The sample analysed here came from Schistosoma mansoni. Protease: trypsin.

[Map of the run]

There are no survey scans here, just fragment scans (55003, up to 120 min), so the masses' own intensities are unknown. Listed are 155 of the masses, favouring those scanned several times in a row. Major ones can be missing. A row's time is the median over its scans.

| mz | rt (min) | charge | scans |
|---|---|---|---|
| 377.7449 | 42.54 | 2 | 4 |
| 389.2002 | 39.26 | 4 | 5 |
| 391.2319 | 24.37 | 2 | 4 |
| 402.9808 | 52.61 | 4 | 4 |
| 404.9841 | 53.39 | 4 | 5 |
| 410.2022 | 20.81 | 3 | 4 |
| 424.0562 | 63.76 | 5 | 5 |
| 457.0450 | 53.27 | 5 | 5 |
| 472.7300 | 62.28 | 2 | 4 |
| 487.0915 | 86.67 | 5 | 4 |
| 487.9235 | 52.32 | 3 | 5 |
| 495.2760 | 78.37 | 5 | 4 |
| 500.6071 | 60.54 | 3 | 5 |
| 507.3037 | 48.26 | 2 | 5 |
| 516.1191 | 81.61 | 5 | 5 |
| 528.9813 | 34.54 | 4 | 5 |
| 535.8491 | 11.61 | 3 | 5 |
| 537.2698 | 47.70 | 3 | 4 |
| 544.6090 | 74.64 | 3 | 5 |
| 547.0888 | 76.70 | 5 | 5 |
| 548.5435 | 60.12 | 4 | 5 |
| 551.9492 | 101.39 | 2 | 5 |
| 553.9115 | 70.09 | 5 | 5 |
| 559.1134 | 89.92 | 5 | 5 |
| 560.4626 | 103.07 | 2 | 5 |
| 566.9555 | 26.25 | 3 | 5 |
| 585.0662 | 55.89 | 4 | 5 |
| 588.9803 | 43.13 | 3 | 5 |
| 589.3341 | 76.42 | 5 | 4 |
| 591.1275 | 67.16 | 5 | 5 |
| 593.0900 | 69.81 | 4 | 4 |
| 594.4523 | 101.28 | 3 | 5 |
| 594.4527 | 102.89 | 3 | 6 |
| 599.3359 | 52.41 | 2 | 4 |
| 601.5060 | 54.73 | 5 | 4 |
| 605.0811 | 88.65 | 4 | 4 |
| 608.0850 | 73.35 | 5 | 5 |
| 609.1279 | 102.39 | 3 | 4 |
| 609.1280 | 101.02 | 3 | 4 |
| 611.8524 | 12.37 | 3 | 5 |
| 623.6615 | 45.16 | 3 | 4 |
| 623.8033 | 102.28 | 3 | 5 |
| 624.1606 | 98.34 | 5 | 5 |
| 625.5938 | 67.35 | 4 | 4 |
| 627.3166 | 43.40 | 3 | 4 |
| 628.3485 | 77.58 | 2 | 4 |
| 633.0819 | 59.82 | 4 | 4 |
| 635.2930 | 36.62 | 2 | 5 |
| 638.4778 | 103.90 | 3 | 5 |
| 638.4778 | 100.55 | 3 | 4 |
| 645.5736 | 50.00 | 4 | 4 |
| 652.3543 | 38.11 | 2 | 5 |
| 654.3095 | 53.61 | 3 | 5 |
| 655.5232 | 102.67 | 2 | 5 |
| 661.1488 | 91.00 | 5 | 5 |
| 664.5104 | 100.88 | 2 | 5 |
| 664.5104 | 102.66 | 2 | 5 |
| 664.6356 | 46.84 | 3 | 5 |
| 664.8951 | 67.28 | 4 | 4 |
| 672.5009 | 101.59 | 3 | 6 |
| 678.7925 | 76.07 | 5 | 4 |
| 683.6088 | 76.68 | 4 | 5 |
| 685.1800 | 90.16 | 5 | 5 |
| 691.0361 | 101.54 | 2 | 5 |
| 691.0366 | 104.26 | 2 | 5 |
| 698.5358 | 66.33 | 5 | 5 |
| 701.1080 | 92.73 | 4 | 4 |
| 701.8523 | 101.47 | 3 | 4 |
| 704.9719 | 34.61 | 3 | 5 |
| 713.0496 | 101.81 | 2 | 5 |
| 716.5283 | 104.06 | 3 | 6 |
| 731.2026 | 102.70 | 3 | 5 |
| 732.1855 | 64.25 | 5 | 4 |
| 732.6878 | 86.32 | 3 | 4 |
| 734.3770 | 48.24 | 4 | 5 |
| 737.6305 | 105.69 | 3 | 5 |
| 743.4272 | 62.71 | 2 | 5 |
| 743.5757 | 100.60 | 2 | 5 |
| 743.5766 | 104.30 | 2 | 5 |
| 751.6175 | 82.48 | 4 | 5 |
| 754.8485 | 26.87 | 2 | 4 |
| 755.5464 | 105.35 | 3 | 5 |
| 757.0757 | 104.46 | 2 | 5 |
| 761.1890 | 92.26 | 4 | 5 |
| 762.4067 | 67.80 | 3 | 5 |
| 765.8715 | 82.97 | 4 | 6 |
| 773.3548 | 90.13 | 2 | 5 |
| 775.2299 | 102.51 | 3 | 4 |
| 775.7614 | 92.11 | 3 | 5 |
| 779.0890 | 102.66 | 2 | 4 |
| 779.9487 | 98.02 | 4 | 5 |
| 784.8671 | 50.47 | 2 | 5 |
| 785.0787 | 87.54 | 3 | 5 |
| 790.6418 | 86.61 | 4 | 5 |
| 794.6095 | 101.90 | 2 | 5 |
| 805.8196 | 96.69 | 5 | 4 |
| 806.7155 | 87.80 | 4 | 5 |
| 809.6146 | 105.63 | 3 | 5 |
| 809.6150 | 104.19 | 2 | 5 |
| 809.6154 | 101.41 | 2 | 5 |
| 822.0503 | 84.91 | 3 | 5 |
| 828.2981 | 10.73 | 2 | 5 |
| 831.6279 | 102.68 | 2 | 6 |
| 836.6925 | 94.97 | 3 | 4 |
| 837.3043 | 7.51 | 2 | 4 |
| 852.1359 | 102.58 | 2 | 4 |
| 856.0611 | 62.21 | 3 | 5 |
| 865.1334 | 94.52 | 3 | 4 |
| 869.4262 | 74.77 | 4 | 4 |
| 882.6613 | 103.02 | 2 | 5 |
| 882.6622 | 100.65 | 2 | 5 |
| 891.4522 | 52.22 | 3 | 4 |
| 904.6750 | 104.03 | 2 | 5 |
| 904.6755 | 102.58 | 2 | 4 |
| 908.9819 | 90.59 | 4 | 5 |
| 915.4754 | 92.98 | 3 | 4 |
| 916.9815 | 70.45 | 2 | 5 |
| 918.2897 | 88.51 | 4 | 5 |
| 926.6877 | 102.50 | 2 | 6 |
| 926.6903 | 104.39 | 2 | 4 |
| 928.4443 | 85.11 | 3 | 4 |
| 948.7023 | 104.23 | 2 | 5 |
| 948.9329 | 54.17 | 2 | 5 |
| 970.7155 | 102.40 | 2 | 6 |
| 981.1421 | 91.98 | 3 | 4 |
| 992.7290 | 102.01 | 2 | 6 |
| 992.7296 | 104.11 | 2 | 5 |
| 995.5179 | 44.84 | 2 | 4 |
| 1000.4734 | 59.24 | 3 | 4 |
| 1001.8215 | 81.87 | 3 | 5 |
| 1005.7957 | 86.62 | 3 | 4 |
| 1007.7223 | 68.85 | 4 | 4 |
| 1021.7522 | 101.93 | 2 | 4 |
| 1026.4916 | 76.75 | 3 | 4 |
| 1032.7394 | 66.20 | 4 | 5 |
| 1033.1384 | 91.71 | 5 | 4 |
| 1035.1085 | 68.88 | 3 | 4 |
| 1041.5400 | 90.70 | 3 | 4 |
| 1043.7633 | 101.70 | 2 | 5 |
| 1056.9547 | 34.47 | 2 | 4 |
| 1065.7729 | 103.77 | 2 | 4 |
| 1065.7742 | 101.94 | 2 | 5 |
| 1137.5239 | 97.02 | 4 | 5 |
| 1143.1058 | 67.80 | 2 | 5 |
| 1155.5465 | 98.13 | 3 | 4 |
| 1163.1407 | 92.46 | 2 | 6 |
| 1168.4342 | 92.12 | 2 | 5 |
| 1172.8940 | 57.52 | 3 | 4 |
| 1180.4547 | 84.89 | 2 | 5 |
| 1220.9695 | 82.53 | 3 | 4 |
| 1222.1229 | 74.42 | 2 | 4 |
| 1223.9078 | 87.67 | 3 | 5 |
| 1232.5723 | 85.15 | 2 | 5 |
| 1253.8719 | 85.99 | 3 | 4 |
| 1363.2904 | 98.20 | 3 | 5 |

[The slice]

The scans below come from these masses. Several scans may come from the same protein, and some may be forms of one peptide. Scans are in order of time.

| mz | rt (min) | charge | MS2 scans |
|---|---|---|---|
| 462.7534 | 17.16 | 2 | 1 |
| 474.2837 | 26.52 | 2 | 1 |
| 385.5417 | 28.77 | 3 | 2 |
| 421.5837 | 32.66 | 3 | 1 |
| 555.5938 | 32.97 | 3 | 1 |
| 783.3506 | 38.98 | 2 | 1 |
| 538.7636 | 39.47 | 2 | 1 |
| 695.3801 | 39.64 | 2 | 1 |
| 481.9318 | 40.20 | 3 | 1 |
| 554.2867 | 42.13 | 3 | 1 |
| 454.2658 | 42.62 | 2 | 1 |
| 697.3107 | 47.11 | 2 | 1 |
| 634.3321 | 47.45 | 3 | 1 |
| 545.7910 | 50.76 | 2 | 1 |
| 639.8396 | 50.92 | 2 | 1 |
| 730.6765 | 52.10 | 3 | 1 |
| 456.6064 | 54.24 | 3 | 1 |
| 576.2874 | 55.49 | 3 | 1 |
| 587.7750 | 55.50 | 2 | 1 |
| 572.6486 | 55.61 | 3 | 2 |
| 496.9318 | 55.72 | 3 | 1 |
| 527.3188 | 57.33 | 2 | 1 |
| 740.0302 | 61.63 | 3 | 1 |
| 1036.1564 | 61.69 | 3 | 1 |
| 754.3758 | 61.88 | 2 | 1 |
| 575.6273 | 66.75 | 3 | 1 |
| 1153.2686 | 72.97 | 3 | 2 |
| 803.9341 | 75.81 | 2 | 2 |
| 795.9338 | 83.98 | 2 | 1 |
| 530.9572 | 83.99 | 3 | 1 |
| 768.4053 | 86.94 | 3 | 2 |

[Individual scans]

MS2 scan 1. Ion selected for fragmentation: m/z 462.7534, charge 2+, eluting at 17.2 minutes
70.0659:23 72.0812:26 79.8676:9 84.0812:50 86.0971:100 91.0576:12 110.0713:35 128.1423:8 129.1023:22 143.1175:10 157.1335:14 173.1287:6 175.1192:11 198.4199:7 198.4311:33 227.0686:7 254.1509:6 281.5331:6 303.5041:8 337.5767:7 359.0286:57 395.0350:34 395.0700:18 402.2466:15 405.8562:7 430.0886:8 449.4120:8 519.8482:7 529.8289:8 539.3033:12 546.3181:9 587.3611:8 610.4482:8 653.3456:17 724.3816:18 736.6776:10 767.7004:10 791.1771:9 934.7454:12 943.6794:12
Annotation:
175.12 y1 +R
402.25 y3 +NI
539.30 y4 +H
653.35 y5 +N
724.38 y6 +A
254.15 b3-H2O
173.13 a2
86.10 immonium L/I
110.07 immonium H
Candidate peptides: {"LSANHNIR": 0.99}
From: RNA helicase (G4V8E4)

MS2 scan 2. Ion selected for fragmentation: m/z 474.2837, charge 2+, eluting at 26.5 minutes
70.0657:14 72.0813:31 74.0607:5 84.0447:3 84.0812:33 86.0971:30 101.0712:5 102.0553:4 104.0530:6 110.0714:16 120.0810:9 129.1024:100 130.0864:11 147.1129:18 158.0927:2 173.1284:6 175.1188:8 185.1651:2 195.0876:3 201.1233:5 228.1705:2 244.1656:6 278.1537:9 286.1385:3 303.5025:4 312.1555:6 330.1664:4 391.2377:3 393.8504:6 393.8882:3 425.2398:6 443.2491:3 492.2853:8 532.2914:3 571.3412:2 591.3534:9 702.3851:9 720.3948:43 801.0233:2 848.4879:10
Annotation:
147.11 y1 +K
278.15 y2 +M
391.24 y3 +L
492.29 y4 +T
591.35 y5 +V
720.39 y6 +E
848.49 y7 +K
228.17 b2 +VK
129.10 y1-H2O
130.09 y1-NH3
702.39 y6-H2O
173.13 int. VT-CO
201.12 int. VT
312.16 int. EVT-H2O
330.17 int. EVT
443.25 int. EVTL
72.08 immonium V
74.06 immonium T
84.04 immonium E-H2O
84.08 immonium K-NH3
86.10 immonium L/I
102.06 immonium E
104.05 immonium M
Candidate peptides: {"VKEVTLMK": 0.99}
From: Protein quiver (G4VKC4)

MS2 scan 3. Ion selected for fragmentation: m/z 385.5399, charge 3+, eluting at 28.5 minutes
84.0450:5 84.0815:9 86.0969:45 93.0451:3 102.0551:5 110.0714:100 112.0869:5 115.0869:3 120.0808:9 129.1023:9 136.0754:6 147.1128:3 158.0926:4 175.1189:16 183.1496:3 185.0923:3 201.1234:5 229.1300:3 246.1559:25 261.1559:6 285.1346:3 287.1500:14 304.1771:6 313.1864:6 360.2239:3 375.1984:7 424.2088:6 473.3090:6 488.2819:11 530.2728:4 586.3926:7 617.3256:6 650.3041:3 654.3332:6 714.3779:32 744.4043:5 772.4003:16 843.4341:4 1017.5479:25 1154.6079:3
Annotation:
175.12 y1 +R
246.16 y2 +A
375.20 y3 +E
488.28 y4 +L
617.33 y5 +E
714.38 y6 +P
1017.55 y8 +FR
285.13 b2 +HF
158.09 y1-NH3
229.13 y2-NH3
424.21 b3-NH3
650.30 b5-NH3
1154.61 precursor
304.18 int. FR
530.27 int. FRPE
84.05 immonium E-H2O
86.10 immonium L/I
102.06 immonium E
110.07 immonium H
112.09 immonium R-NH3
120.08 immonium F
Candidate peptides: {"HFRPELEAR": 0.99}
From: NADH dehydrogenase [ubiquinone] flavoprotein 1, mitochondrial (A0A3Q0KC95)

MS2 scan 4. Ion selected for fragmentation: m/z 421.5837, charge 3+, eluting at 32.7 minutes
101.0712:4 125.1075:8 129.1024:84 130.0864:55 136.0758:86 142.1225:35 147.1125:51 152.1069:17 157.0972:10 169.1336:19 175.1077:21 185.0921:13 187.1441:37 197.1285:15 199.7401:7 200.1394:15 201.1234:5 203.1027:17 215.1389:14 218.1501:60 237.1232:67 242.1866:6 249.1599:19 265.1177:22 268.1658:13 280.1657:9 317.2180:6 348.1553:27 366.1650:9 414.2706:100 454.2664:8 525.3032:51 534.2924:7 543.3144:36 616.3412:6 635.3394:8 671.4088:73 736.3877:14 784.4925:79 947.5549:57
Annotation:
147.11 y1 +K
218.15 y2 +A
317.22 y3 +V
414.27 y4 +P
543.31 y5 +E
671.41 y6 +K
784.49 y7 +L
947.55 y8 +Y
215.14 b2 +LT
129.10 y1-H2O
130.09 y1-NH3
200.14 y2-H2O
201.12 y2-NH3
525.30 y5-H2O
197.13 b2-H2O
187.14 a2
175.11 int. TT-CO
185.09 int. TT-H2O
203.10 int. TT
237.12 int. TY-CO
242.19 int. LK
265.12 int. TY
268.17 int. PVA
348.16 int. TTY-H2O
366.17 int. TTY
454.27 int. KEPV
534.29 int. YLKE
136.08 immonium Y
Candidate peptides: {"LTTYLKEPVAK": 0.99}
From: Protein quiver (G4VKC4)

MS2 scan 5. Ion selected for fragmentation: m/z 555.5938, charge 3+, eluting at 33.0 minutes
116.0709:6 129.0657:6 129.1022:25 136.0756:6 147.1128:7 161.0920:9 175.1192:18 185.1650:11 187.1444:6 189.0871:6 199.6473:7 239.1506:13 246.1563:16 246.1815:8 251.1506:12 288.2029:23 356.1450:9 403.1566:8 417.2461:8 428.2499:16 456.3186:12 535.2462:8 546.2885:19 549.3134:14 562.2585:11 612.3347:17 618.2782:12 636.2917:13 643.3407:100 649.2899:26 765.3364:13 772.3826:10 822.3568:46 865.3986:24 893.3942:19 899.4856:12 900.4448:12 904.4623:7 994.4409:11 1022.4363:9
Annotation:
175.12 y1 +R
288.20 y2 +I
417.25 y3 +E
546.29 y4 +E
643.34 y5 +P
772.38 y6 +E
900.44 y8 +GA
535.25 b4
636.29 b5 +T
765.34 b6 +E
822.36 b7 +G
893.39 b8 +A
1022.44 b9 +E
618.28 b5-H2O
865.40 a8
994.44 a9
129.07 int. GA
356.15 int. EPE
Candidate peptides: {"RFC(cam)ATEGAEPEEIR": 0.99}
From: Protein quiver (G4VKC4)

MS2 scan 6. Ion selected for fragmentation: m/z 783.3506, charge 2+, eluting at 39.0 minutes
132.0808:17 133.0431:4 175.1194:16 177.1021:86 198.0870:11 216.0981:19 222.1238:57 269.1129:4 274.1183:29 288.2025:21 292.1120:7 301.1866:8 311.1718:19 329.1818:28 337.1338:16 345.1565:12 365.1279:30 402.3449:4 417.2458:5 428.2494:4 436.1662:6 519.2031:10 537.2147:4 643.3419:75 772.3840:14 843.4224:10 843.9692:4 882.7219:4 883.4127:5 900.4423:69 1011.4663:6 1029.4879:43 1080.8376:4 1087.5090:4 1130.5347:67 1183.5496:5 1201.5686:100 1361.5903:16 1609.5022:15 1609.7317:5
Relative to scan 5, the neutral mass is about 99.07 Da lighter. The peaks in common include scan 5's y1, y2, y3, y5, y6 and y8. Shifted by that mass: that scan's b4 to 436.17 (b3 here), b5 to 537.21 (b4 here).
Annotation:
175.12 y1 +R
288.20 y2 +I
417.25 y3 +E
643.34 y5 +PE
772.38 y6 +E
843.42 y7 +A
900.44 y8 +G
1029.49 y9 +E
1130.53 y10 +T
1201.57 y11 +A
1361.59 y12 +C(cam)
365.13 b2 +(cam)-FC(cam)
436.17 b3 +A
537.21 b4 +T
883.41 y8-NH3
1011.47 y9-H2O
1183.55 y11-H2O
519.20 b4-H2O
177.10 a1
337.13 a2
133.04 immonium C(cam)
Candidate peptides: {"(cam)-FC(cam)ATEGAEPEEIR": 0.85, "none of these": 0.15}
From: Protein quiver (G4VKC4)

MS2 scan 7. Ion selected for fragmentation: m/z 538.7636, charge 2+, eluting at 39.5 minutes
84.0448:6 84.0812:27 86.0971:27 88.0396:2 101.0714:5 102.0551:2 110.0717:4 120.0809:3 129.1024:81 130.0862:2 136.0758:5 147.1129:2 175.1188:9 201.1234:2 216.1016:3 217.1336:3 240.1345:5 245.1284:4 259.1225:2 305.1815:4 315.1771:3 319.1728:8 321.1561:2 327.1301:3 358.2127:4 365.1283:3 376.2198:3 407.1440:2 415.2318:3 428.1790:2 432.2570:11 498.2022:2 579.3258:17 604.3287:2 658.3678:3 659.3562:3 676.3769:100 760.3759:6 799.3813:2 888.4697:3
Annotation: no assignments
Candidate peptides: unidentified

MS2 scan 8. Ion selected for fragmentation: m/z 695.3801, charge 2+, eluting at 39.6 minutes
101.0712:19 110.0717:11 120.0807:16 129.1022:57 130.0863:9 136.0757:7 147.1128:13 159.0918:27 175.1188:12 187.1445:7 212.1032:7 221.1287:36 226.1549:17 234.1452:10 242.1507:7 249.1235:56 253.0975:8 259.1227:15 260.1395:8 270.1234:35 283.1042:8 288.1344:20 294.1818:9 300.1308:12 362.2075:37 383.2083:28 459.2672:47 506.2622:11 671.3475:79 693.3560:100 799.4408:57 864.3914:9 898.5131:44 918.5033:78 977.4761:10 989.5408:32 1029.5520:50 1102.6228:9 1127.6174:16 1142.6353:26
Annotation:
147.11 y1 +K
234.15 y2 +S
693.36 y6
918.50 y8 +PK
989.54 y9 +A
1102.62 y10 +I
288.13 b2 +WT
129.10 y1-H2O
130.09 y1-NH3
270.12 b2-H2O
383.21 b3-H2O
260.14 a2
120.08 immonium F
159.09 immonium W
Candidate peptides: {"WTIAPKPTNFSK": 0.99}
From: Glycine amidinotransferase (A0A3Q0KNU0)

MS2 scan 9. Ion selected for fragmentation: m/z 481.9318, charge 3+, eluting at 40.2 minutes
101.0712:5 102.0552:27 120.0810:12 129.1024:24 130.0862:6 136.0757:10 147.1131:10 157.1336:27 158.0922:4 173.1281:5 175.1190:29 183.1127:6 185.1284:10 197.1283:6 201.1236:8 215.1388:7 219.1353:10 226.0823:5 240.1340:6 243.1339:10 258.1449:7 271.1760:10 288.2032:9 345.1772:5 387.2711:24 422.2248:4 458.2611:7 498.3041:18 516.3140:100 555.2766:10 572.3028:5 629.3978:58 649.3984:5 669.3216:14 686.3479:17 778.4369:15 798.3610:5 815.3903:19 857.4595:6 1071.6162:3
Annotation:
175.12 y1 +R
288.20 y2 +L
387.27 y3 +V
516.31 y4 +E
629.40 y5 +I
258.14 b2 +KE
345.18 b3 +S
458.26 b4 +L
572.30 b5 +N
686.35 b6 +N
815.39 b7 +E
158.09 y1-NH3
271.18 y2-NH3
498.30 y4-H2O
240.13 b2-H2O
555.28 b5-NH3
669.32 b6-NH3
798.36 b7-NH3
173.13 int. SL-CO
183.11 int. SL-H2O
201.12 int. SL
215.14 int. EI-CO
243.13 int. EI
102.06 immonium E
Candidate peptides: {"KESLNNEIEVLR": 0.99}
From: Putative calcium/calmodulin-dependent protein kinase (A0A3Q0KH15)

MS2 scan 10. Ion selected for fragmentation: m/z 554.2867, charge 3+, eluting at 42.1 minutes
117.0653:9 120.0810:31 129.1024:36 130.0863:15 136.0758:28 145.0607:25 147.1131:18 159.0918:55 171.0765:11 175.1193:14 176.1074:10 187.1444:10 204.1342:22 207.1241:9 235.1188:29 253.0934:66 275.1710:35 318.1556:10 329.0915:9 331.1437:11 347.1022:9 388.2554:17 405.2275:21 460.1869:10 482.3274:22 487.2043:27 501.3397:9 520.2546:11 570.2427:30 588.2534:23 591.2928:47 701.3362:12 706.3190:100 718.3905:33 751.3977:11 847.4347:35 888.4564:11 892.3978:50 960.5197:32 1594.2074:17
Annotation:
147.11 y1 +K
204.13 y2 +G
275.17 y3 +A
388.26 y4 +I
501.34 y5 +L
718.39 y7 +GC(cam)
847.43 y8 +E
960.52 y9 +I
253.09 b2 +HD
487.20 b4 +PH
588.25 b5 +T
701.34 b6 +L
129.10 y1-H2O
130.09 y1-NH3
570.24 b5-H2O
329.09 int. EGC(cam)-H2O
331.14 int. GC(cam)L
347.10 int. EGC(cam)
460.19 int. IEGC(cam)
Candidate peptides: {"HDPHTLIEGC(cam)LIAGK": 0.99}
From: NADH dehydrogenase [ubiquinone] flavoprotein 1, mitochondrial (A0A3Q0KC95)
Looks chimeric with: SGAWDADMVR/2 at m/z 554.25, with b2 145.06, y1 175.12, y3 405.23, y4 520.25, y5 591.29, y6 706.32, y7 892.40

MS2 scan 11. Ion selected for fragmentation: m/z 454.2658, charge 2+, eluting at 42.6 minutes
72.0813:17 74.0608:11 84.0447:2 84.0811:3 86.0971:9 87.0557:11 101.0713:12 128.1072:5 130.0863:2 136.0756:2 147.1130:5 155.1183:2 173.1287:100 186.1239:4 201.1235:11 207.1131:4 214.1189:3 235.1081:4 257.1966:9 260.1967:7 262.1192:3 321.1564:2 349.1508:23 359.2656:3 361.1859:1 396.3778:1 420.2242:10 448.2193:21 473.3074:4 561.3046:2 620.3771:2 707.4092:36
Annotation:
147.11 y1 +K
260.20 y2 +I
359.27 y3 +V
473.31 y4 +N
620.38 y5 +F
707.41 y6 +S
201.12 b2 +TV
130.09 y1-NH3
74.06 a1
173.13 a2
186.12 int. NV-CO
207.11 int. SF-CO
214.12 int. NV
235.11 int. SF
262.12 int. FN
349.15 int. SFN
361.19 int. FNV
448.22 int. VSFN
72.08 immonium V
84.08 immonium K-NH3
86.10 immonium L/I
87.06 immonium N
Candidate peptides: {"TVSFNVIK": 0.99}
From: Small ribosomal subunit protein uS17 (G4VDH7)

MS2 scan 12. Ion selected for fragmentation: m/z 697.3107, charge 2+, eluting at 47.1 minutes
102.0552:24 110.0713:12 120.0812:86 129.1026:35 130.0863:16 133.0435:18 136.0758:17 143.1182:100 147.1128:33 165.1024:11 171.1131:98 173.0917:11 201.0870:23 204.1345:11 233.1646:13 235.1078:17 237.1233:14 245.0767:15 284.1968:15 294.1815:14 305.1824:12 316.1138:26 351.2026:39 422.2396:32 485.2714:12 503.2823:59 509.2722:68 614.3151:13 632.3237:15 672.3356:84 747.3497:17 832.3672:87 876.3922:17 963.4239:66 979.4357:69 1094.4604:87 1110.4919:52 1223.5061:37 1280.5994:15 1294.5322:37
Annotation:
147.11 y1 +K
294.18 y2 +F
351.20 y3 +G
422.24 y4 +A
509.27 y5 +S
672.34 y6 +Y
832.37 y7 +C(cam)
979.44 y8 +F
1094.46 y9 +D
1223.51 y10 +E
1294.53 y11 +A
171.11 b2 +VA
129.10 y1-H2O
130.09 y1-NH3
143.12 a2
173.09 int. AE-CO
201.09 int. AE
245.08 int. ED
316.11 int. AED
102.06 immonium E
120.08 immonium F
133.04 immonium C(cam)
136.08 immonium Y
Candidate peptides: {"VAEDFC(cam)YSAGFK": 0.99}
From: RNA helicase (G4V8E4)
Looks chimeric with: IGIFSEDEPTTGK/2 at m/z 697.35, with y2 204.13, b3 284.20, y3 305.18, y5 503.28, y6 632.32, y7 747.35, y8 876.39, y9 963.42, y10 1110.49, y12 1280.60

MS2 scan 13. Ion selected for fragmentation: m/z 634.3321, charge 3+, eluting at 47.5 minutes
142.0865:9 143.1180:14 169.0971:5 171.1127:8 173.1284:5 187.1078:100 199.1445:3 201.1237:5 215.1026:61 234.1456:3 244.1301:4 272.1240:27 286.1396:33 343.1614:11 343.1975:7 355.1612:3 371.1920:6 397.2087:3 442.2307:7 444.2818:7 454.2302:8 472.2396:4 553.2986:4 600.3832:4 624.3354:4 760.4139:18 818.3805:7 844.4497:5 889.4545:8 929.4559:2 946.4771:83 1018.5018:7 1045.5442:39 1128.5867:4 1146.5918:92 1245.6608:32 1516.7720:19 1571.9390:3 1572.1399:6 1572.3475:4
Annotation:
234.15 y2 +SK
444.28 y4 +PL
600.38 y5 +R
760.41 y6 +C(cam)
889.45 y7 +E
946.48 y8 +G
1045.54 y9 +V
1146.59 y10 +T
1245.66 y11 +V
1516.77 y14 +GDV
215.10 b2 +DV
286.14 b3 +A
442.23 b5 +VG
929.46 y8-NH3
1128.59 y10-H2O
187.11 a2
143.12 int. VA-CO
171.11 int. VA
173.13 int. VT-CO
199.14 int. VV
201.12 int. VT
272.12 int. VGD
343.16 int. AVGD
371.19 int. VGDV
Candidate peptides: {"DVAVGDVVTVGEC(cam)RPLSK": 0.99}
From: Small ribosomal subunit protein uS17 (G4VDH7)

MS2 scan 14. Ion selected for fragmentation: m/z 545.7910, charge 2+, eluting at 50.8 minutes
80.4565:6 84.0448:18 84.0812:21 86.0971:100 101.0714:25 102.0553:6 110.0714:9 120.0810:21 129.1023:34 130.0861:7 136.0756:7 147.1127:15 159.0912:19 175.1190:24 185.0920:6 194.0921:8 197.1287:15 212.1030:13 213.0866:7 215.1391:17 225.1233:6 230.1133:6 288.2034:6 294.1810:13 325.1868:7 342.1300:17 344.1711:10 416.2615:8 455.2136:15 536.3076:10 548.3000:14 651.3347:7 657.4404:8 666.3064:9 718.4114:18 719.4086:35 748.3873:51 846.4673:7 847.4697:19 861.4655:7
Annotation:
147.11 y1 +K
294.18 y2 +F
536.31 y4 +EL
651.33 y5 +D
748.39 y6 +P
861.47 y7 +I
230.11 b2 +QT
129.10 y1-H2O
130.09 y1-NH3
212.10 b2-H2O
213.09 b2-NH3
325.19 b3-H2O
666.31 b6-H2O
101.07 a1
197.13 int. TI-H2O
215.14 int. TI
342.13 int. PDE
455.21 int. IPDE
84.04 immonium E-H2O
84.08 immonium K-NH3
86.10 immonium L/I
102.06 immonium E
120.08 immonium F
Candidate peptides: {"QTIPDELFK": 0.99}
From: RNA helicase (G4V8E4)

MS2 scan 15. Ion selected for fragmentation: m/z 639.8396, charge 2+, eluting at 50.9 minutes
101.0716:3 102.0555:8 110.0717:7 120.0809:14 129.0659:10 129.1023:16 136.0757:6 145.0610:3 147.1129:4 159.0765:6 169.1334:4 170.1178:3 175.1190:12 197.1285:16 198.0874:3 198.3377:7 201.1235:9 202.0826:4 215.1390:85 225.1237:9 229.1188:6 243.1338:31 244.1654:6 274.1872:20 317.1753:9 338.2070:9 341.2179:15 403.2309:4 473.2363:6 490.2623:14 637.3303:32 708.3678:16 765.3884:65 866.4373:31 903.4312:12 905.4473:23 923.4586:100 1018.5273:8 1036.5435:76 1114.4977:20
Annotation:
175.12 y1 +R
274.19 y2 +V
403.23 y3 +E
490.26 y4 +S
637.33 y5 +F
708.37 y6 +A
765.39 y7 +G
866.44 y8 +T
923.46 y9 +G
1036.54 y10 +L
243.13 b2 +EI
473.24 y4-NH3
905.45 y9-H2O
1018.53 y10-H2O
225.12 b2-H2O
338.21 b3-H2O
102.06 a1
215.14 a2
101.07 int. GA-CO
129.07 int. GA
159.08 int. GT
201.12 int. EV-CO
229.12 int. EV
120.08 immonium F
Candidate peptides: {"EILGTGAFSEVR": 0.99}
From: Putative calcium/calmodulin-dependent protein kinase (A0A3Q0KH15)

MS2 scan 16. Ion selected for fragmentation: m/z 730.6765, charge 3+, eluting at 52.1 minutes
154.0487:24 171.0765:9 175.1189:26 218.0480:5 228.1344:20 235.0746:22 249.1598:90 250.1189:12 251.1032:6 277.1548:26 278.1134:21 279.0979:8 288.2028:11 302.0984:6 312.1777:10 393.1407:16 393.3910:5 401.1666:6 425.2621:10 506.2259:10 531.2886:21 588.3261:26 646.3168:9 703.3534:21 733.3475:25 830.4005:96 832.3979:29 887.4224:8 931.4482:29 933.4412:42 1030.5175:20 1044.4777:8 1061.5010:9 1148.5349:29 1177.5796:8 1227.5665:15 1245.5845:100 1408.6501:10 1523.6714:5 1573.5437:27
Annotation:
175.12 y1 +R
312.18 y2 +H
425.26 y3 +I
588.33 y4 +Y
703.35 y5 +D
832.40 y6 +E
933.44 y7 +T
1061.50 y8 +Q
1148.53 y9 +S
1245.58 y10 +P
1408.65 y11 +Y
1523.67 y12 +D
277.15 b2 +YI
1044.48 y8-NH3
1227.57 y10-H2O
249.16 a2
228.13 int. IN
250.12 int. NY-CO
251.10 int. YD-CO
278.11 int. NY
279.10 int. YD
393.14 int. NYD
506.23 int. INYD
Candidate peptides: {"YIINYDYPSQTEDYIHR": 0.99}
From: RNA helicase (G4V8E4)
Looks chimeric with: SM(ox)VDDAVFC(cam)HSHNNLFVTPSDNELR/4 at m/z 730.83, with b2 235.07, y2 288.20, y4 531.29, y5 646.32, y6 733.35, y7 830.40, y8 931.45, y9 1030.52, y10 1177.58

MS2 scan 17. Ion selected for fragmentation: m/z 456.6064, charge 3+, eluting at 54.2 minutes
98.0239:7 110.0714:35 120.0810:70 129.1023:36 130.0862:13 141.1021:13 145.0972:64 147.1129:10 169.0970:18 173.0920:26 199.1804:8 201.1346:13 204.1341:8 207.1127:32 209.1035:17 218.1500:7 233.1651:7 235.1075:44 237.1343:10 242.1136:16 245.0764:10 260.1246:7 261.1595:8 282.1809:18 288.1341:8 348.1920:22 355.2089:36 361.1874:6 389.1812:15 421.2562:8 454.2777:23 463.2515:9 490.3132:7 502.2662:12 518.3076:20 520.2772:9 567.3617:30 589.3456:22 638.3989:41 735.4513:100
Annotation:
147.11 y1 +K
218.15 y2 +A
355.21 y3 +H
454.28 y4 +V
567.36 y5 +I
638.40 y6 +A
735.45 y7 +P
173.09 b2 +TA
260.12 b3 +S
520.28 b5 +FL
129.10 y1-H2O
130.09 y1-NH3
242.11 b3-H2O
389.18 b4-H2O
502.27 b5-H2O
145.10 a2
141.10 int. PA-CO
169.10 int. PA
207.11 int. SF-CO
209.10 int. HA
233.17 int. FL-CO
235.11 int. SF
237.13 int. VH
261.16 int. FL
282.18 int. LPA
348.19 int. SFL
421.26 int. AIVH
518.31 int. PAIVH
589.35 int. PAIVHA
110.07 immonium H
120.08 immonium F
Candidate peptides: {"TASFLLPAIVHAK": 0.99}
From: RNA helicase (G4V8E4)

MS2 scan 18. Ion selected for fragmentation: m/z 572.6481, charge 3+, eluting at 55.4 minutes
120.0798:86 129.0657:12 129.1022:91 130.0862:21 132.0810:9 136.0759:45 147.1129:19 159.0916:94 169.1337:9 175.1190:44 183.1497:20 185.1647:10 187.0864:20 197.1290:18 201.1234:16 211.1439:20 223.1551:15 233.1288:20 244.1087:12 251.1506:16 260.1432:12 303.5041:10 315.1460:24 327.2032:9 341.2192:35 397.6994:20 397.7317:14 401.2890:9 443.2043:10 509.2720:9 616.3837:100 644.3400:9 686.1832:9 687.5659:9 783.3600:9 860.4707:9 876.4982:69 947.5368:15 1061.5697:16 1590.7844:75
Annotation:
147.11 y1 +K
616.38 y5
876.50 y7 +PY
947.54 y8 +A
1061.57 y9 +N
129.07 b2 +AG
315.15 b3 +W
443.20 b4 +Q
129.10 y1-H2O
130.09 y1-NH3
327.20 int. IVN
341.22 int. QIV
136.08 immonium Y
159.09 immonium W
Candidate peptides: {"AGWQIVNAPYPLMKK": 0.99}
From: Glycine amidinotransferase (A0A3Q0KNU0)

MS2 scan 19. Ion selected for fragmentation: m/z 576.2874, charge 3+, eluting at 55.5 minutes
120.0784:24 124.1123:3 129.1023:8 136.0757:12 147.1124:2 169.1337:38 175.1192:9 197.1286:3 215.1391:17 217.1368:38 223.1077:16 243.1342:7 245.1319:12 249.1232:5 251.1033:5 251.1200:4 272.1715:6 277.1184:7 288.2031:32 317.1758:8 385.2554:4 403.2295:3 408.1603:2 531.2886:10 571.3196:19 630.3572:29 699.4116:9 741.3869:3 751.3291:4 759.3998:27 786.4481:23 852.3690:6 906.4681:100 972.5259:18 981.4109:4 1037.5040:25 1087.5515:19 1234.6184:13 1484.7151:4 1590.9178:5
Annotation:
175.12 y1 +R
272.17 y2 +P
385.26 y3 +I
571.32 y5 +GE
699.41 y6 +K
786.45 y7 +S
972.53 y8 +W
1087.55 y9 +D
1234.62 y10 +F
1484.72 y12 +SY
243.13 b2 +LE
215.14 a2
120.08 immonium F
136.08 immonium Y
Candidate peptides: {"LESYFDWSKGEIPR": 0.99}
From: Glycine amidinotransferase (A0A3Q0KNU0)
Looks chimeric with: IMFEVQDLR/2 at m/z 575.80, with b2 245.13, y2 288.20, y3 403.23, y4 531.29, y5 630.36, y6 759.40, y7 906.47, y8 1037.50

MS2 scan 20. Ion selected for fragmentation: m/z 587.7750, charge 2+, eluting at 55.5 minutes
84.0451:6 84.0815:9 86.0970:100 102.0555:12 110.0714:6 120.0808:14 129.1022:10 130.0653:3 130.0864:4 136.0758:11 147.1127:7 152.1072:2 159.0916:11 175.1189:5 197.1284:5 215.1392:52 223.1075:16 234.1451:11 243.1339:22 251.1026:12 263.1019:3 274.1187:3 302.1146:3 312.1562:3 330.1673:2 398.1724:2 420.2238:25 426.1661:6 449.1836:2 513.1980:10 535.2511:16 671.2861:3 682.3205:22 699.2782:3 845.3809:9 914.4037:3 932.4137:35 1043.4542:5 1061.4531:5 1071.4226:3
Relative to scan 19, the neutral mass is about 552.30 Da lighter. Recurring here: that scan's b2. Moved by the same mass: that scan's y7 to 234.15 (y2 here), y8 to 420.22 (y3 here), y9 to 535.25 (y4 here), y10 to 682.32 (y5 here), y12 to 932.41 (y7 here).
Annotation:
147.11 y1 +K
234.15 y2 +S
420.22 y3 +W
535.25 y4 +D
682.32 y5 +F
845.38 y6 +Y
932.41 y7 +S
1061.45 y8 +E
243.13 b2 +LE
330.17 b3 +S
129.10 y1-H2O
130.09 y1-NH3
914.40 y7-H2O
1043.45 y8-H2O
312.16 b3-H2O
215.14 a2
223.11 int. SY-CO
251.10 int. SY
263.10 int. FD
274.12 int. WS
302.11 int. DW
398.17 int. SYF
426.17 int. YFD
449.18 int. FDW
513.20 int. SYFD
84.05 immonium E-H2O
84.08 immonium K-NH3
86.10 immonium L/I
102.06 immonium E
120.08 immonium F
136.08 immonium Y
159.09 immonium W
Candidate peptides: {"LESYFDWSK": 0.99}
From: Glycine amidinotransferase (A0A3Q0KNU0)

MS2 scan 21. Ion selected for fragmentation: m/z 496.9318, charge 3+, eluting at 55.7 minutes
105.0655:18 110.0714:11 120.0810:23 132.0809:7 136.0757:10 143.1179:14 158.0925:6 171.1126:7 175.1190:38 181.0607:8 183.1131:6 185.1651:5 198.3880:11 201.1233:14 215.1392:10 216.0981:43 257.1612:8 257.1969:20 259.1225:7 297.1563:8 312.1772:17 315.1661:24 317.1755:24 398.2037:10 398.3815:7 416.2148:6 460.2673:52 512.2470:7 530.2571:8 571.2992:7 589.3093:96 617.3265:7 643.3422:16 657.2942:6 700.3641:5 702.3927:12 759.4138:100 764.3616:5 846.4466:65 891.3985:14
Annotation:
175.12 y1 +R
460.27 y3 +WV
589.31 y4 +E
702.39 y5 +I
759.41 y6 +G
846.45 y7 +S
216.10 b2 +SQ
315.17 b3 +V
416.21 b4 +T
530.26 b5 +N
643.34 b6 +L
158.09 y1-NH3
257.16 y2-NH3
571.30 y4-H2O
297.16 b3-H2O
398.20 b4-H2O
512.25 b5-H2O
143.12 int. GI-CO
171.11 int. GI
183.11 int. VT-H2O
201.12 int. VT
Candidate peptides: {"SQVTNLSGIEWVR": 0.99}
From: Glycine amidinotransferase (A0A3Q0KNU0)

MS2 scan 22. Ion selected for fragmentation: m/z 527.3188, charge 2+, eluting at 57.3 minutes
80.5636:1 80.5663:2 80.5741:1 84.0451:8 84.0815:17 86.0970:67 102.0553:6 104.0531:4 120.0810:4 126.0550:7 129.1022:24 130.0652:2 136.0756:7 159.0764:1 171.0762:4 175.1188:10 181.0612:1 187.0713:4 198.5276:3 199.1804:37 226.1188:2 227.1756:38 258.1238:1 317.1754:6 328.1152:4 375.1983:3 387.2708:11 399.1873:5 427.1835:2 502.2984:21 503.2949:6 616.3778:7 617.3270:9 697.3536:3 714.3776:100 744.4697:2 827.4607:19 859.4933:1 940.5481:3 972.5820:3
Annotation:
175.12 y1 +R
387.27 y3 +VL
502.30 y4 +D
617.33 y5 +D
714.38 y6 +P
827.46 y7 +I
940.55 y8 +L
227.18 b2 +IL
697.35 y6-NH3
199.18 a2
328.12 int. PDD
427.18 int. PDDV
86.10 immonium L/I
Candidate peptides: {"ILIPDDVLR": 0.99}
From: Anamorsin homolog (Smp_207000, C4PYP8)

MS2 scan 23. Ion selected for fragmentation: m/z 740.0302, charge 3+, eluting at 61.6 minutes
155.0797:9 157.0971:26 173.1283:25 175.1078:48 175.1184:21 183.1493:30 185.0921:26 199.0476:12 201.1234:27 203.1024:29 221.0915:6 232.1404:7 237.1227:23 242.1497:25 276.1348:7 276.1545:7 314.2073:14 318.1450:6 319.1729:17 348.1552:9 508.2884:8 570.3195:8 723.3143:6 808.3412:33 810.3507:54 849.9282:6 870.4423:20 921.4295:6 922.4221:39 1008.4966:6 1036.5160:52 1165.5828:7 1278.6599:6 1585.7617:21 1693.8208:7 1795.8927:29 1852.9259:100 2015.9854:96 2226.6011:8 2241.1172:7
Annotation:
175.12 y1 +R
232.14 y2 +G
508.29 y4 +LY
870.44 y7 +FTN
570.32 y9(2+) +RI
1585.76 y13
849.93 y14(2+) +L
1795.89 y15 +P
1852.93 y16 +G
2015.99 y17 +Y
1008.50 y17(2+)
203.10 b2 +TT
185.09 b2-H2O
348.16 b3-H2O
175.11 a2
155.08 int. GP
173.13 int. LS-CO
201.12 int. LS
221.09 int. YG
318.15 int. YGP
Candidate peptides: {"TTYGPLSDEDRIFTNLYGR": 0.99}
From: NADH dehydrogenase [ubiquinone] flavoprotein 1, mitochondrial (A0A3Q0KC95)

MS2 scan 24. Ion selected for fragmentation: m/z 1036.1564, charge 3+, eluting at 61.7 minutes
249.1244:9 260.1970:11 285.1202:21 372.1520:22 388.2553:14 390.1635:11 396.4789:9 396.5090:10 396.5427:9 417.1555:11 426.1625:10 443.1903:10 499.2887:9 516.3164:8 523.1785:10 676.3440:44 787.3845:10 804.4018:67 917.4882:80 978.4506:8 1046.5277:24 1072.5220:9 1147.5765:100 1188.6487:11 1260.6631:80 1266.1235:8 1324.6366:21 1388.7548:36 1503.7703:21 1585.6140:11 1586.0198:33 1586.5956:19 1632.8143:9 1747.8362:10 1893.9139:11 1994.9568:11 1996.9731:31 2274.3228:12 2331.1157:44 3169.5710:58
Annotation:
260.20 y2 +LK
388.26 y3 +Q
516.32 y4 +Q
676.34 y5 +C(cam)
804.40 y6 +Q
917.49 y7 +I
1046.53 y8 +E
1147.58 y9 +T
1260.66 y10 +L
1388.75 y11 +K
1503.77 y12 +D
1632.81 y13 +E
1747.84 y14 +D
2331.12 y19
1266.12 y21(2+) +SL
390.16 b4
499.29 y4-NH3
787.38 y6-NH3
285.12 b3-H2O
372.15 b4-H2O
443.19 b5-H2O
249.12 int. TF
417.16 int. QC(cam)Q
Candidate peptides: {"STNSADSLSTFTFDEDKLTEIQC(cam)QQLK": 0.99}
From: Putative calcium/calmodulin-dependent protein kinase (A0A3Q0KH15)

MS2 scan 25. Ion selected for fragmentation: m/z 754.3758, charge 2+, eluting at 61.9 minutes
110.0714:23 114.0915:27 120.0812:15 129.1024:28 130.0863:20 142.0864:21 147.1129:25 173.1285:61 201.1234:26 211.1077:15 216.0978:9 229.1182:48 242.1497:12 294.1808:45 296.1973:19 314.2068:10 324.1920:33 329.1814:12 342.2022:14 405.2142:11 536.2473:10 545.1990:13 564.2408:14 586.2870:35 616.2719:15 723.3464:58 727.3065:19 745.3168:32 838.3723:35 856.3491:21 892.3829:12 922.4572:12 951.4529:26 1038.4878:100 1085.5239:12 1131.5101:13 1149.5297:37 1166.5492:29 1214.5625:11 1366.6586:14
Annotation:
147.11 y1 +K
294.18 y2 +F
586.29 y4 +YE
723.35 y5 +H
838.37 y6 +D
951.45 y7 +I
1038.49 y8 +S
1166.55 y9 +Q
1366.66 y11 +SL
142.09 b1 +(ac)-V
229.12 b2 +S
342.20 b3 +L
922.46 b8
1085.52 b9 +Y
1214.56 b10 +E
129.10 y1-H2O
130.09 y1-NH3
405.21 y3-H2O
1149.53 y9-NH3
211.11 b2-H2O
324.19 b3-H2O
114.09 a1
201.12 a2
314.21 a3
216.10 int. QS
242.15 int. LQ
329.18 int. SLQ
545.20 int. DHYE
110.07 immonium H
120.08 immonium F
Candidate peptides: {"(ac)-VSLQSIDHYEFK": 0.99}
From: Putative calcium/calmodulin-dependent protein kinase (A0A3Q0KH15)

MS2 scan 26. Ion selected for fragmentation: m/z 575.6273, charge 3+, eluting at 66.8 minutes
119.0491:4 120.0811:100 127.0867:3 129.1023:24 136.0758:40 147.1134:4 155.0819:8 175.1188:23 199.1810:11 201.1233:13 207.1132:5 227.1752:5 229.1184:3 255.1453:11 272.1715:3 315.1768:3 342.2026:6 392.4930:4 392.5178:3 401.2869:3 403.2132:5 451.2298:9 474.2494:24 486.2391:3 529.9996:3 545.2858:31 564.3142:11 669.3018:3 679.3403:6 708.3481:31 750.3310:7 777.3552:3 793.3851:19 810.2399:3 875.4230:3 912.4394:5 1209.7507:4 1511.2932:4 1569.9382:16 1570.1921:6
Annotation:
175.12 y1 +R
272.17 y2 +P
403.21 y3 +M
474.25 y4 +A
545.29 y5 +A
708.35 y6 +Y
912.44 y8 +GF
227.18 b2 +LL
342.20 b3 +D
255.15 y2-NH3
199.18 a2
201.12 int. LD-CO
229.12 int. LD
120.08 immonium F
136.08 immonium Y
Candidate peptides: {"LLDIETQGFYAAMPR": 0.99}
From: Glycine amidinotransferase (A0A3Q0KNU0)

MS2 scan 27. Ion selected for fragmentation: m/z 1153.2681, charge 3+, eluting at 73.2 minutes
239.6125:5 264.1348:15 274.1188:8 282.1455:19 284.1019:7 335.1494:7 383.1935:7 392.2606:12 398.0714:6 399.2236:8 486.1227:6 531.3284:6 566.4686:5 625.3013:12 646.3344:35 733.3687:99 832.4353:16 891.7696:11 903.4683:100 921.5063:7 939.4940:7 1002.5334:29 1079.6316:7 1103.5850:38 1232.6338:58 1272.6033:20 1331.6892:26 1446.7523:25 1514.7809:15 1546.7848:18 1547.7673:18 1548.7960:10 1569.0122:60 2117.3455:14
Annotation:
335.15 y2 +C(cam)R
646.33 y5 +PTI
733.37 y6 +S
832.44 y7 +V
903.47 y8 +A
1002.53 y9 +V
1103.59 y10 +T
1232.63 y11 +E
1331.69 y12 +V
1546.78 y14 +TN
1446.75 b28-NH3(2+)
399.22 int. DIGL
625.30 int. PPFPAD
Candidate peptides: {"LKPPFPADIGLFGC(cam)PTTVTNVETVAVSPTIC(cam)R": 0.90}
From: NADH dehydrogenase [ubiquinone] flavoprotein 1, mitochondrial (A0A3Q0KC95)

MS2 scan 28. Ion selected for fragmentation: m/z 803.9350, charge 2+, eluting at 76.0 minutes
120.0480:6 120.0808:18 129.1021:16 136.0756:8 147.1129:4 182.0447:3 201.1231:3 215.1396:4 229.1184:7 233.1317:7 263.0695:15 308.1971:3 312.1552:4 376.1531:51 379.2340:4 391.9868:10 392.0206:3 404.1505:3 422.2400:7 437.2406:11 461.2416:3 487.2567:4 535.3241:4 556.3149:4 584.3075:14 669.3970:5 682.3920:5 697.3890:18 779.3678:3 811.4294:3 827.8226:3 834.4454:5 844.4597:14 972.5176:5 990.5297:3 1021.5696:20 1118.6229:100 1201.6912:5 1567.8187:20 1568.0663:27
Annotation:
147.11 y1 +K
422.24 y3 +FQ
535.32 y4 +I
682.39 y5 +F
811.43 y6 +E
1021.57 y8 +PI
1118.62 y9 +P
229.12 b2 +ID
376.15 b3 +M(ox)
129.10 y1-H2O
312.16 b3-CH4SO
201.12 a2
263.07 int. DM(ox)
308.20 int. LPP
437.24 int. PPIE
487.26 int. PIEF
584.31 int. PPIEF
697.39 int. PPIEFI
120.08 immonium F
Candidate peptides: {"IDM(ox)LPPIEFIFQK": 0.99}
From: Peptidase A1 domain-containing protein (A0A5K4FAW6)

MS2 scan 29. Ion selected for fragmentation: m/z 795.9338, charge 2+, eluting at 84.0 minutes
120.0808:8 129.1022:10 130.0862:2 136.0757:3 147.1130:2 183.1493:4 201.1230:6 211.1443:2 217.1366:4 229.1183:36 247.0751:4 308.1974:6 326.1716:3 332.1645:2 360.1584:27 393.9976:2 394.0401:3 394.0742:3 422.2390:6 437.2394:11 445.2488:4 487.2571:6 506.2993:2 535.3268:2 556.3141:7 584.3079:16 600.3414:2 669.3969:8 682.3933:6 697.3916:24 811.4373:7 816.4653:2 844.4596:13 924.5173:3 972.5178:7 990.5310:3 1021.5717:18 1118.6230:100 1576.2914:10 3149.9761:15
Compared with scan 28, this peptide measures about 16.00 Da lighter. Recurring here: that scan's b2, y1, y3, y4, y5, y6, y8 and y9. Shifted by that mass: scan 28's b3 to 360.16.
Annotation:
147.11 y1 +K
422.24 y3 +FQ
535.33 y4 +I
682.39 y5 +F
811.44 y6 +E
924.52 y7 +I
1021.57 y8 +P
1118.62 y9 +P
229.12 b2 +ID
360.16 b3 +M
129.10 y1-H2O
130.09 y1-NH3
201.12 a2
332.16 a3
183.15 int. LP-CO
211.14 int. LP
247.08 int. DM
308.20 int. LPP
437.24 int. PPIE
487.26 int. PIEF
584.31 int. PPIEF
600.34 int. PIEFI
697.39 int. PPIEFI
120.08 immonium F
Candidate peptides: {"IDMLPPIEFIFQK": 0.99}
From: Peptidase A1 domain-containing protein (A0A5K4FAW6)

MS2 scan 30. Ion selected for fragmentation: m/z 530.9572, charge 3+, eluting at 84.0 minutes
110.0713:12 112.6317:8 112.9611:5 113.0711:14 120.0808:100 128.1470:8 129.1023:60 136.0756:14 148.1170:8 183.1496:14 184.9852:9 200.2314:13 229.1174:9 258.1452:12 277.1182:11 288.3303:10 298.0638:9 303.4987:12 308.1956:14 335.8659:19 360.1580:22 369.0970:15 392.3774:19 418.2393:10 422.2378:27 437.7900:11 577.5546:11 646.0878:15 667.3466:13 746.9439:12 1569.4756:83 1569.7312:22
The same neutral mass as scan 29, at another charge and at about the same time. Shared peaks include that scan's b2, b3 and y3.
Annotation:
422.24 y3 +FQK
229.12 b2 +ID
360.16 b3 +M
667.35 b6 +LPP
129.10 y1-H2O
258.15 y2-NH3
308.20 int. LPP
120.08 immonium F
Candidate peptides: {"IDMLPPIEFIFQK": 0.90}
From: Peptidase A1 domain-containing protein (A0A5K4FAW6)

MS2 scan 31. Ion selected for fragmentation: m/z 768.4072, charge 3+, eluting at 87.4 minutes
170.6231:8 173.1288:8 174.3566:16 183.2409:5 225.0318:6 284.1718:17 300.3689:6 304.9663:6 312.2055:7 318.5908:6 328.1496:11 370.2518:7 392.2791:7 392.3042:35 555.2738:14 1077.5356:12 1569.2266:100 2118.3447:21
Annotation:
284.17 y2 +HK
1077.54 y8
328.15 b3 +(ac)-GDL
555.27 b5 +NL
Candidate peptides: {"(ac)-GDLNLLKPYAVFEQLFEHK": 0.60, "none of these": 0.40}
From: Ribosomal RNA-processing protein 42 (G4LX43), if the peptide is right

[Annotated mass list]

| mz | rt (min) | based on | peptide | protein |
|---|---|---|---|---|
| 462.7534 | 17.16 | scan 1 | LSANHNIR | RNA helicase (G4V8E4) |
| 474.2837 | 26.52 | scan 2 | VKEVTLMK | Protein quiver (G4VKC4) |
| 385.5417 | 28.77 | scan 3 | HFRPELEAR | NADH dehydrogenase [ubiquinone] flavoprotein 1, mitochondrial (A0A3Q0KC95) |
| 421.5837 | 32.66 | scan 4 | LTTYLKEPVAK | Protein quiver (G4VKC4) |
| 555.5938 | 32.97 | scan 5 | RFC(cam)ATEGAEPEEIR | Protein quiver (G4VKC4) |
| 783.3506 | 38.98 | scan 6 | (cam)-FC(cam)ATEGAEPEEIR | Protein quiver (G4VKC4) |
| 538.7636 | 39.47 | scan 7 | no label | - |
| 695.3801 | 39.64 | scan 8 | WTIAPKPTNFSK | Glycine amidinotransferase (A0A3Q0KNU0) |
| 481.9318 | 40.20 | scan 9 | KESLNNEIEVLR | Putative calcium/calmodulin-dependent protein kinase (A0A3Q0KH15) |
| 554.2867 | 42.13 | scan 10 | HDPHTLIEGC(cam)LIAGK | NADH dehydrogenase [ubiquinone] flavoprotein 1, mitochondrial (A0A3Q0KC95) |
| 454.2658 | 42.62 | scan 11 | TVSFNVIK | Small ribosomal subunit protein uS17 (G4VDH7) |
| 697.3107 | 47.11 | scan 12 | VAEDFC(cam)YSAGFK | RNA helicase (G4V8E4) |
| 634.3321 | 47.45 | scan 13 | DVAVGDVVTVGEC(cam)RPLSK | Small ribosomal subunit protein uS17 (G4VDH7) |
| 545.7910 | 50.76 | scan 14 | QTIPDELFK | RNA helicase (G4V8E4) |
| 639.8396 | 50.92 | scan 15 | EILGTGAFSEVR | Putative calcium/calmodulin-dependent protein kinase (A0A3Q0KH15) |
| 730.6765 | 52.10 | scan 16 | YIINYDYPSQTEDYIHR | RNA helicase (G4V8E4) |
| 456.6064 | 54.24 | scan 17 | TASFLLPAIVHAK | RNA helicase (G4V8E4) |
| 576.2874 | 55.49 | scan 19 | LESYFDWSKGEIPR | Glycine amidinotransferase (A0A3Q0KNU0) |
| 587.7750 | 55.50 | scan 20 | LESYFDWSK | Glycine amidinotransferase (A0A3Q0KNU0) |
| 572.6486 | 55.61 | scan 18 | AGWQIVNAPYPLMKK | Glycine amidinotransferase (A0A3Q0KNU0) |
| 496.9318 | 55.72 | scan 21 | SQVTNLSGIEWVR | Glycine amidinotransferase (A0A3Q0KNU0) |
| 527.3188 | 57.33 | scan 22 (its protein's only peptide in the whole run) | ILIPDDVLR | Smp_207000 (rests on one peptide) |
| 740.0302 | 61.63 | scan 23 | TTYGPLSDEDRIFTNLYGR | NADH dehydrogenase [ubiquinone] flavoprotein 1, mitochondrial (A0A3Q0KC95) |
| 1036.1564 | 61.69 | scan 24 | STNSADSLSTFTFDEDKLTEIQC(cam)QQLK | Putative calcium/calmodulin-dependent protein kinase (A0A3Q0KH15) |
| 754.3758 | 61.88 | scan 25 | (ac)-VSLQSIDHYEFK | Putative calcium/calmodulin-dependent protein kinase (A0A3Q0KH15) |
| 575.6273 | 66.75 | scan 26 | LLDIETQGFYAAMPR | Glycine amidinotransferase (A0A3Q0KNU0) |
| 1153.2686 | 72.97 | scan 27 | LKPPFPADIGLFGC(cam)PTTVTNVETVAVSPTIC(cam)R | NADH dehydrogenase [ubiquinone] flavoprotein 1, mitochondrial (A0A3Q0KC95) |
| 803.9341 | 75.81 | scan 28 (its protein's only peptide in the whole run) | IDM(ox)LPPIEFIFQK | Peptidase A1 domain-containing protein (A0A5K4FAW6) (rests on one peptide) |
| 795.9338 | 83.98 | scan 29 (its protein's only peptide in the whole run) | IDMLPPIEFIFQK | Peptidase A1 domain-containing protein (A0A5K4FAW6) (rests on one peptide) |
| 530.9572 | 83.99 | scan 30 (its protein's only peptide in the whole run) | IDMLPPIEFIFQK | Peptidase A1 domain-containing protein (A0A5K4FAW6) (rests on one peptide) |
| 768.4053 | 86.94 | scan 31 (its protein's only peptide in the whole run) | (ac)-GDLNLLKPYAVFEQLFEHK (uncertain) | Ribosomal RNA-processing protein 42 (G4LX43), if the peptide is right (rests on one peptide) |

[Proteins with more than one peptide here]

- Scans 1, 12, 14, 16 and 17: 5 peptides of RNA helicase (G4V8E4). These scans cover residues 128-140, 169-180, 290-297, 388-404 and 441-449 of its 875 residues.
- Scans 2, 4, 5 and 6: 4 peptides of Protein quiver (G4VKC4). These scans cover residues 90-100 and 103-124 of its 177 residues.
- Scans 3, 10, 23 and 27: 4 peptides of NADH dehydrogenase [ubiquinone] flavoprotein 1, mitochondrial (A0A3Q0KC95). These scans cover residues 36-54, 139-153, 231-262 and 447-455 of its 475 residues.
- Scans 8, 18, 19, 20, 21 and 26: 6 peptides of Glycine amidinotransferase (A0A3Q0KNU0). These scans cover residues 140-154, 195-206, 253-265, 317-331 and 402-415 of its 416 residues.
- Scans 9, 15, 24 and 25: 4 peptides of Putative calcium/calmodulin-dependent protein kinase (A0A3Q0KH15). These scans cover residues 2-25, 64-75 and 340-366 of its 422 residues.
- Scans 11 and 13: 2 peptides of Small ribosomal subunit protein uS17 (G4VDH7). These scans cover residues 105-130 of its 146 residues.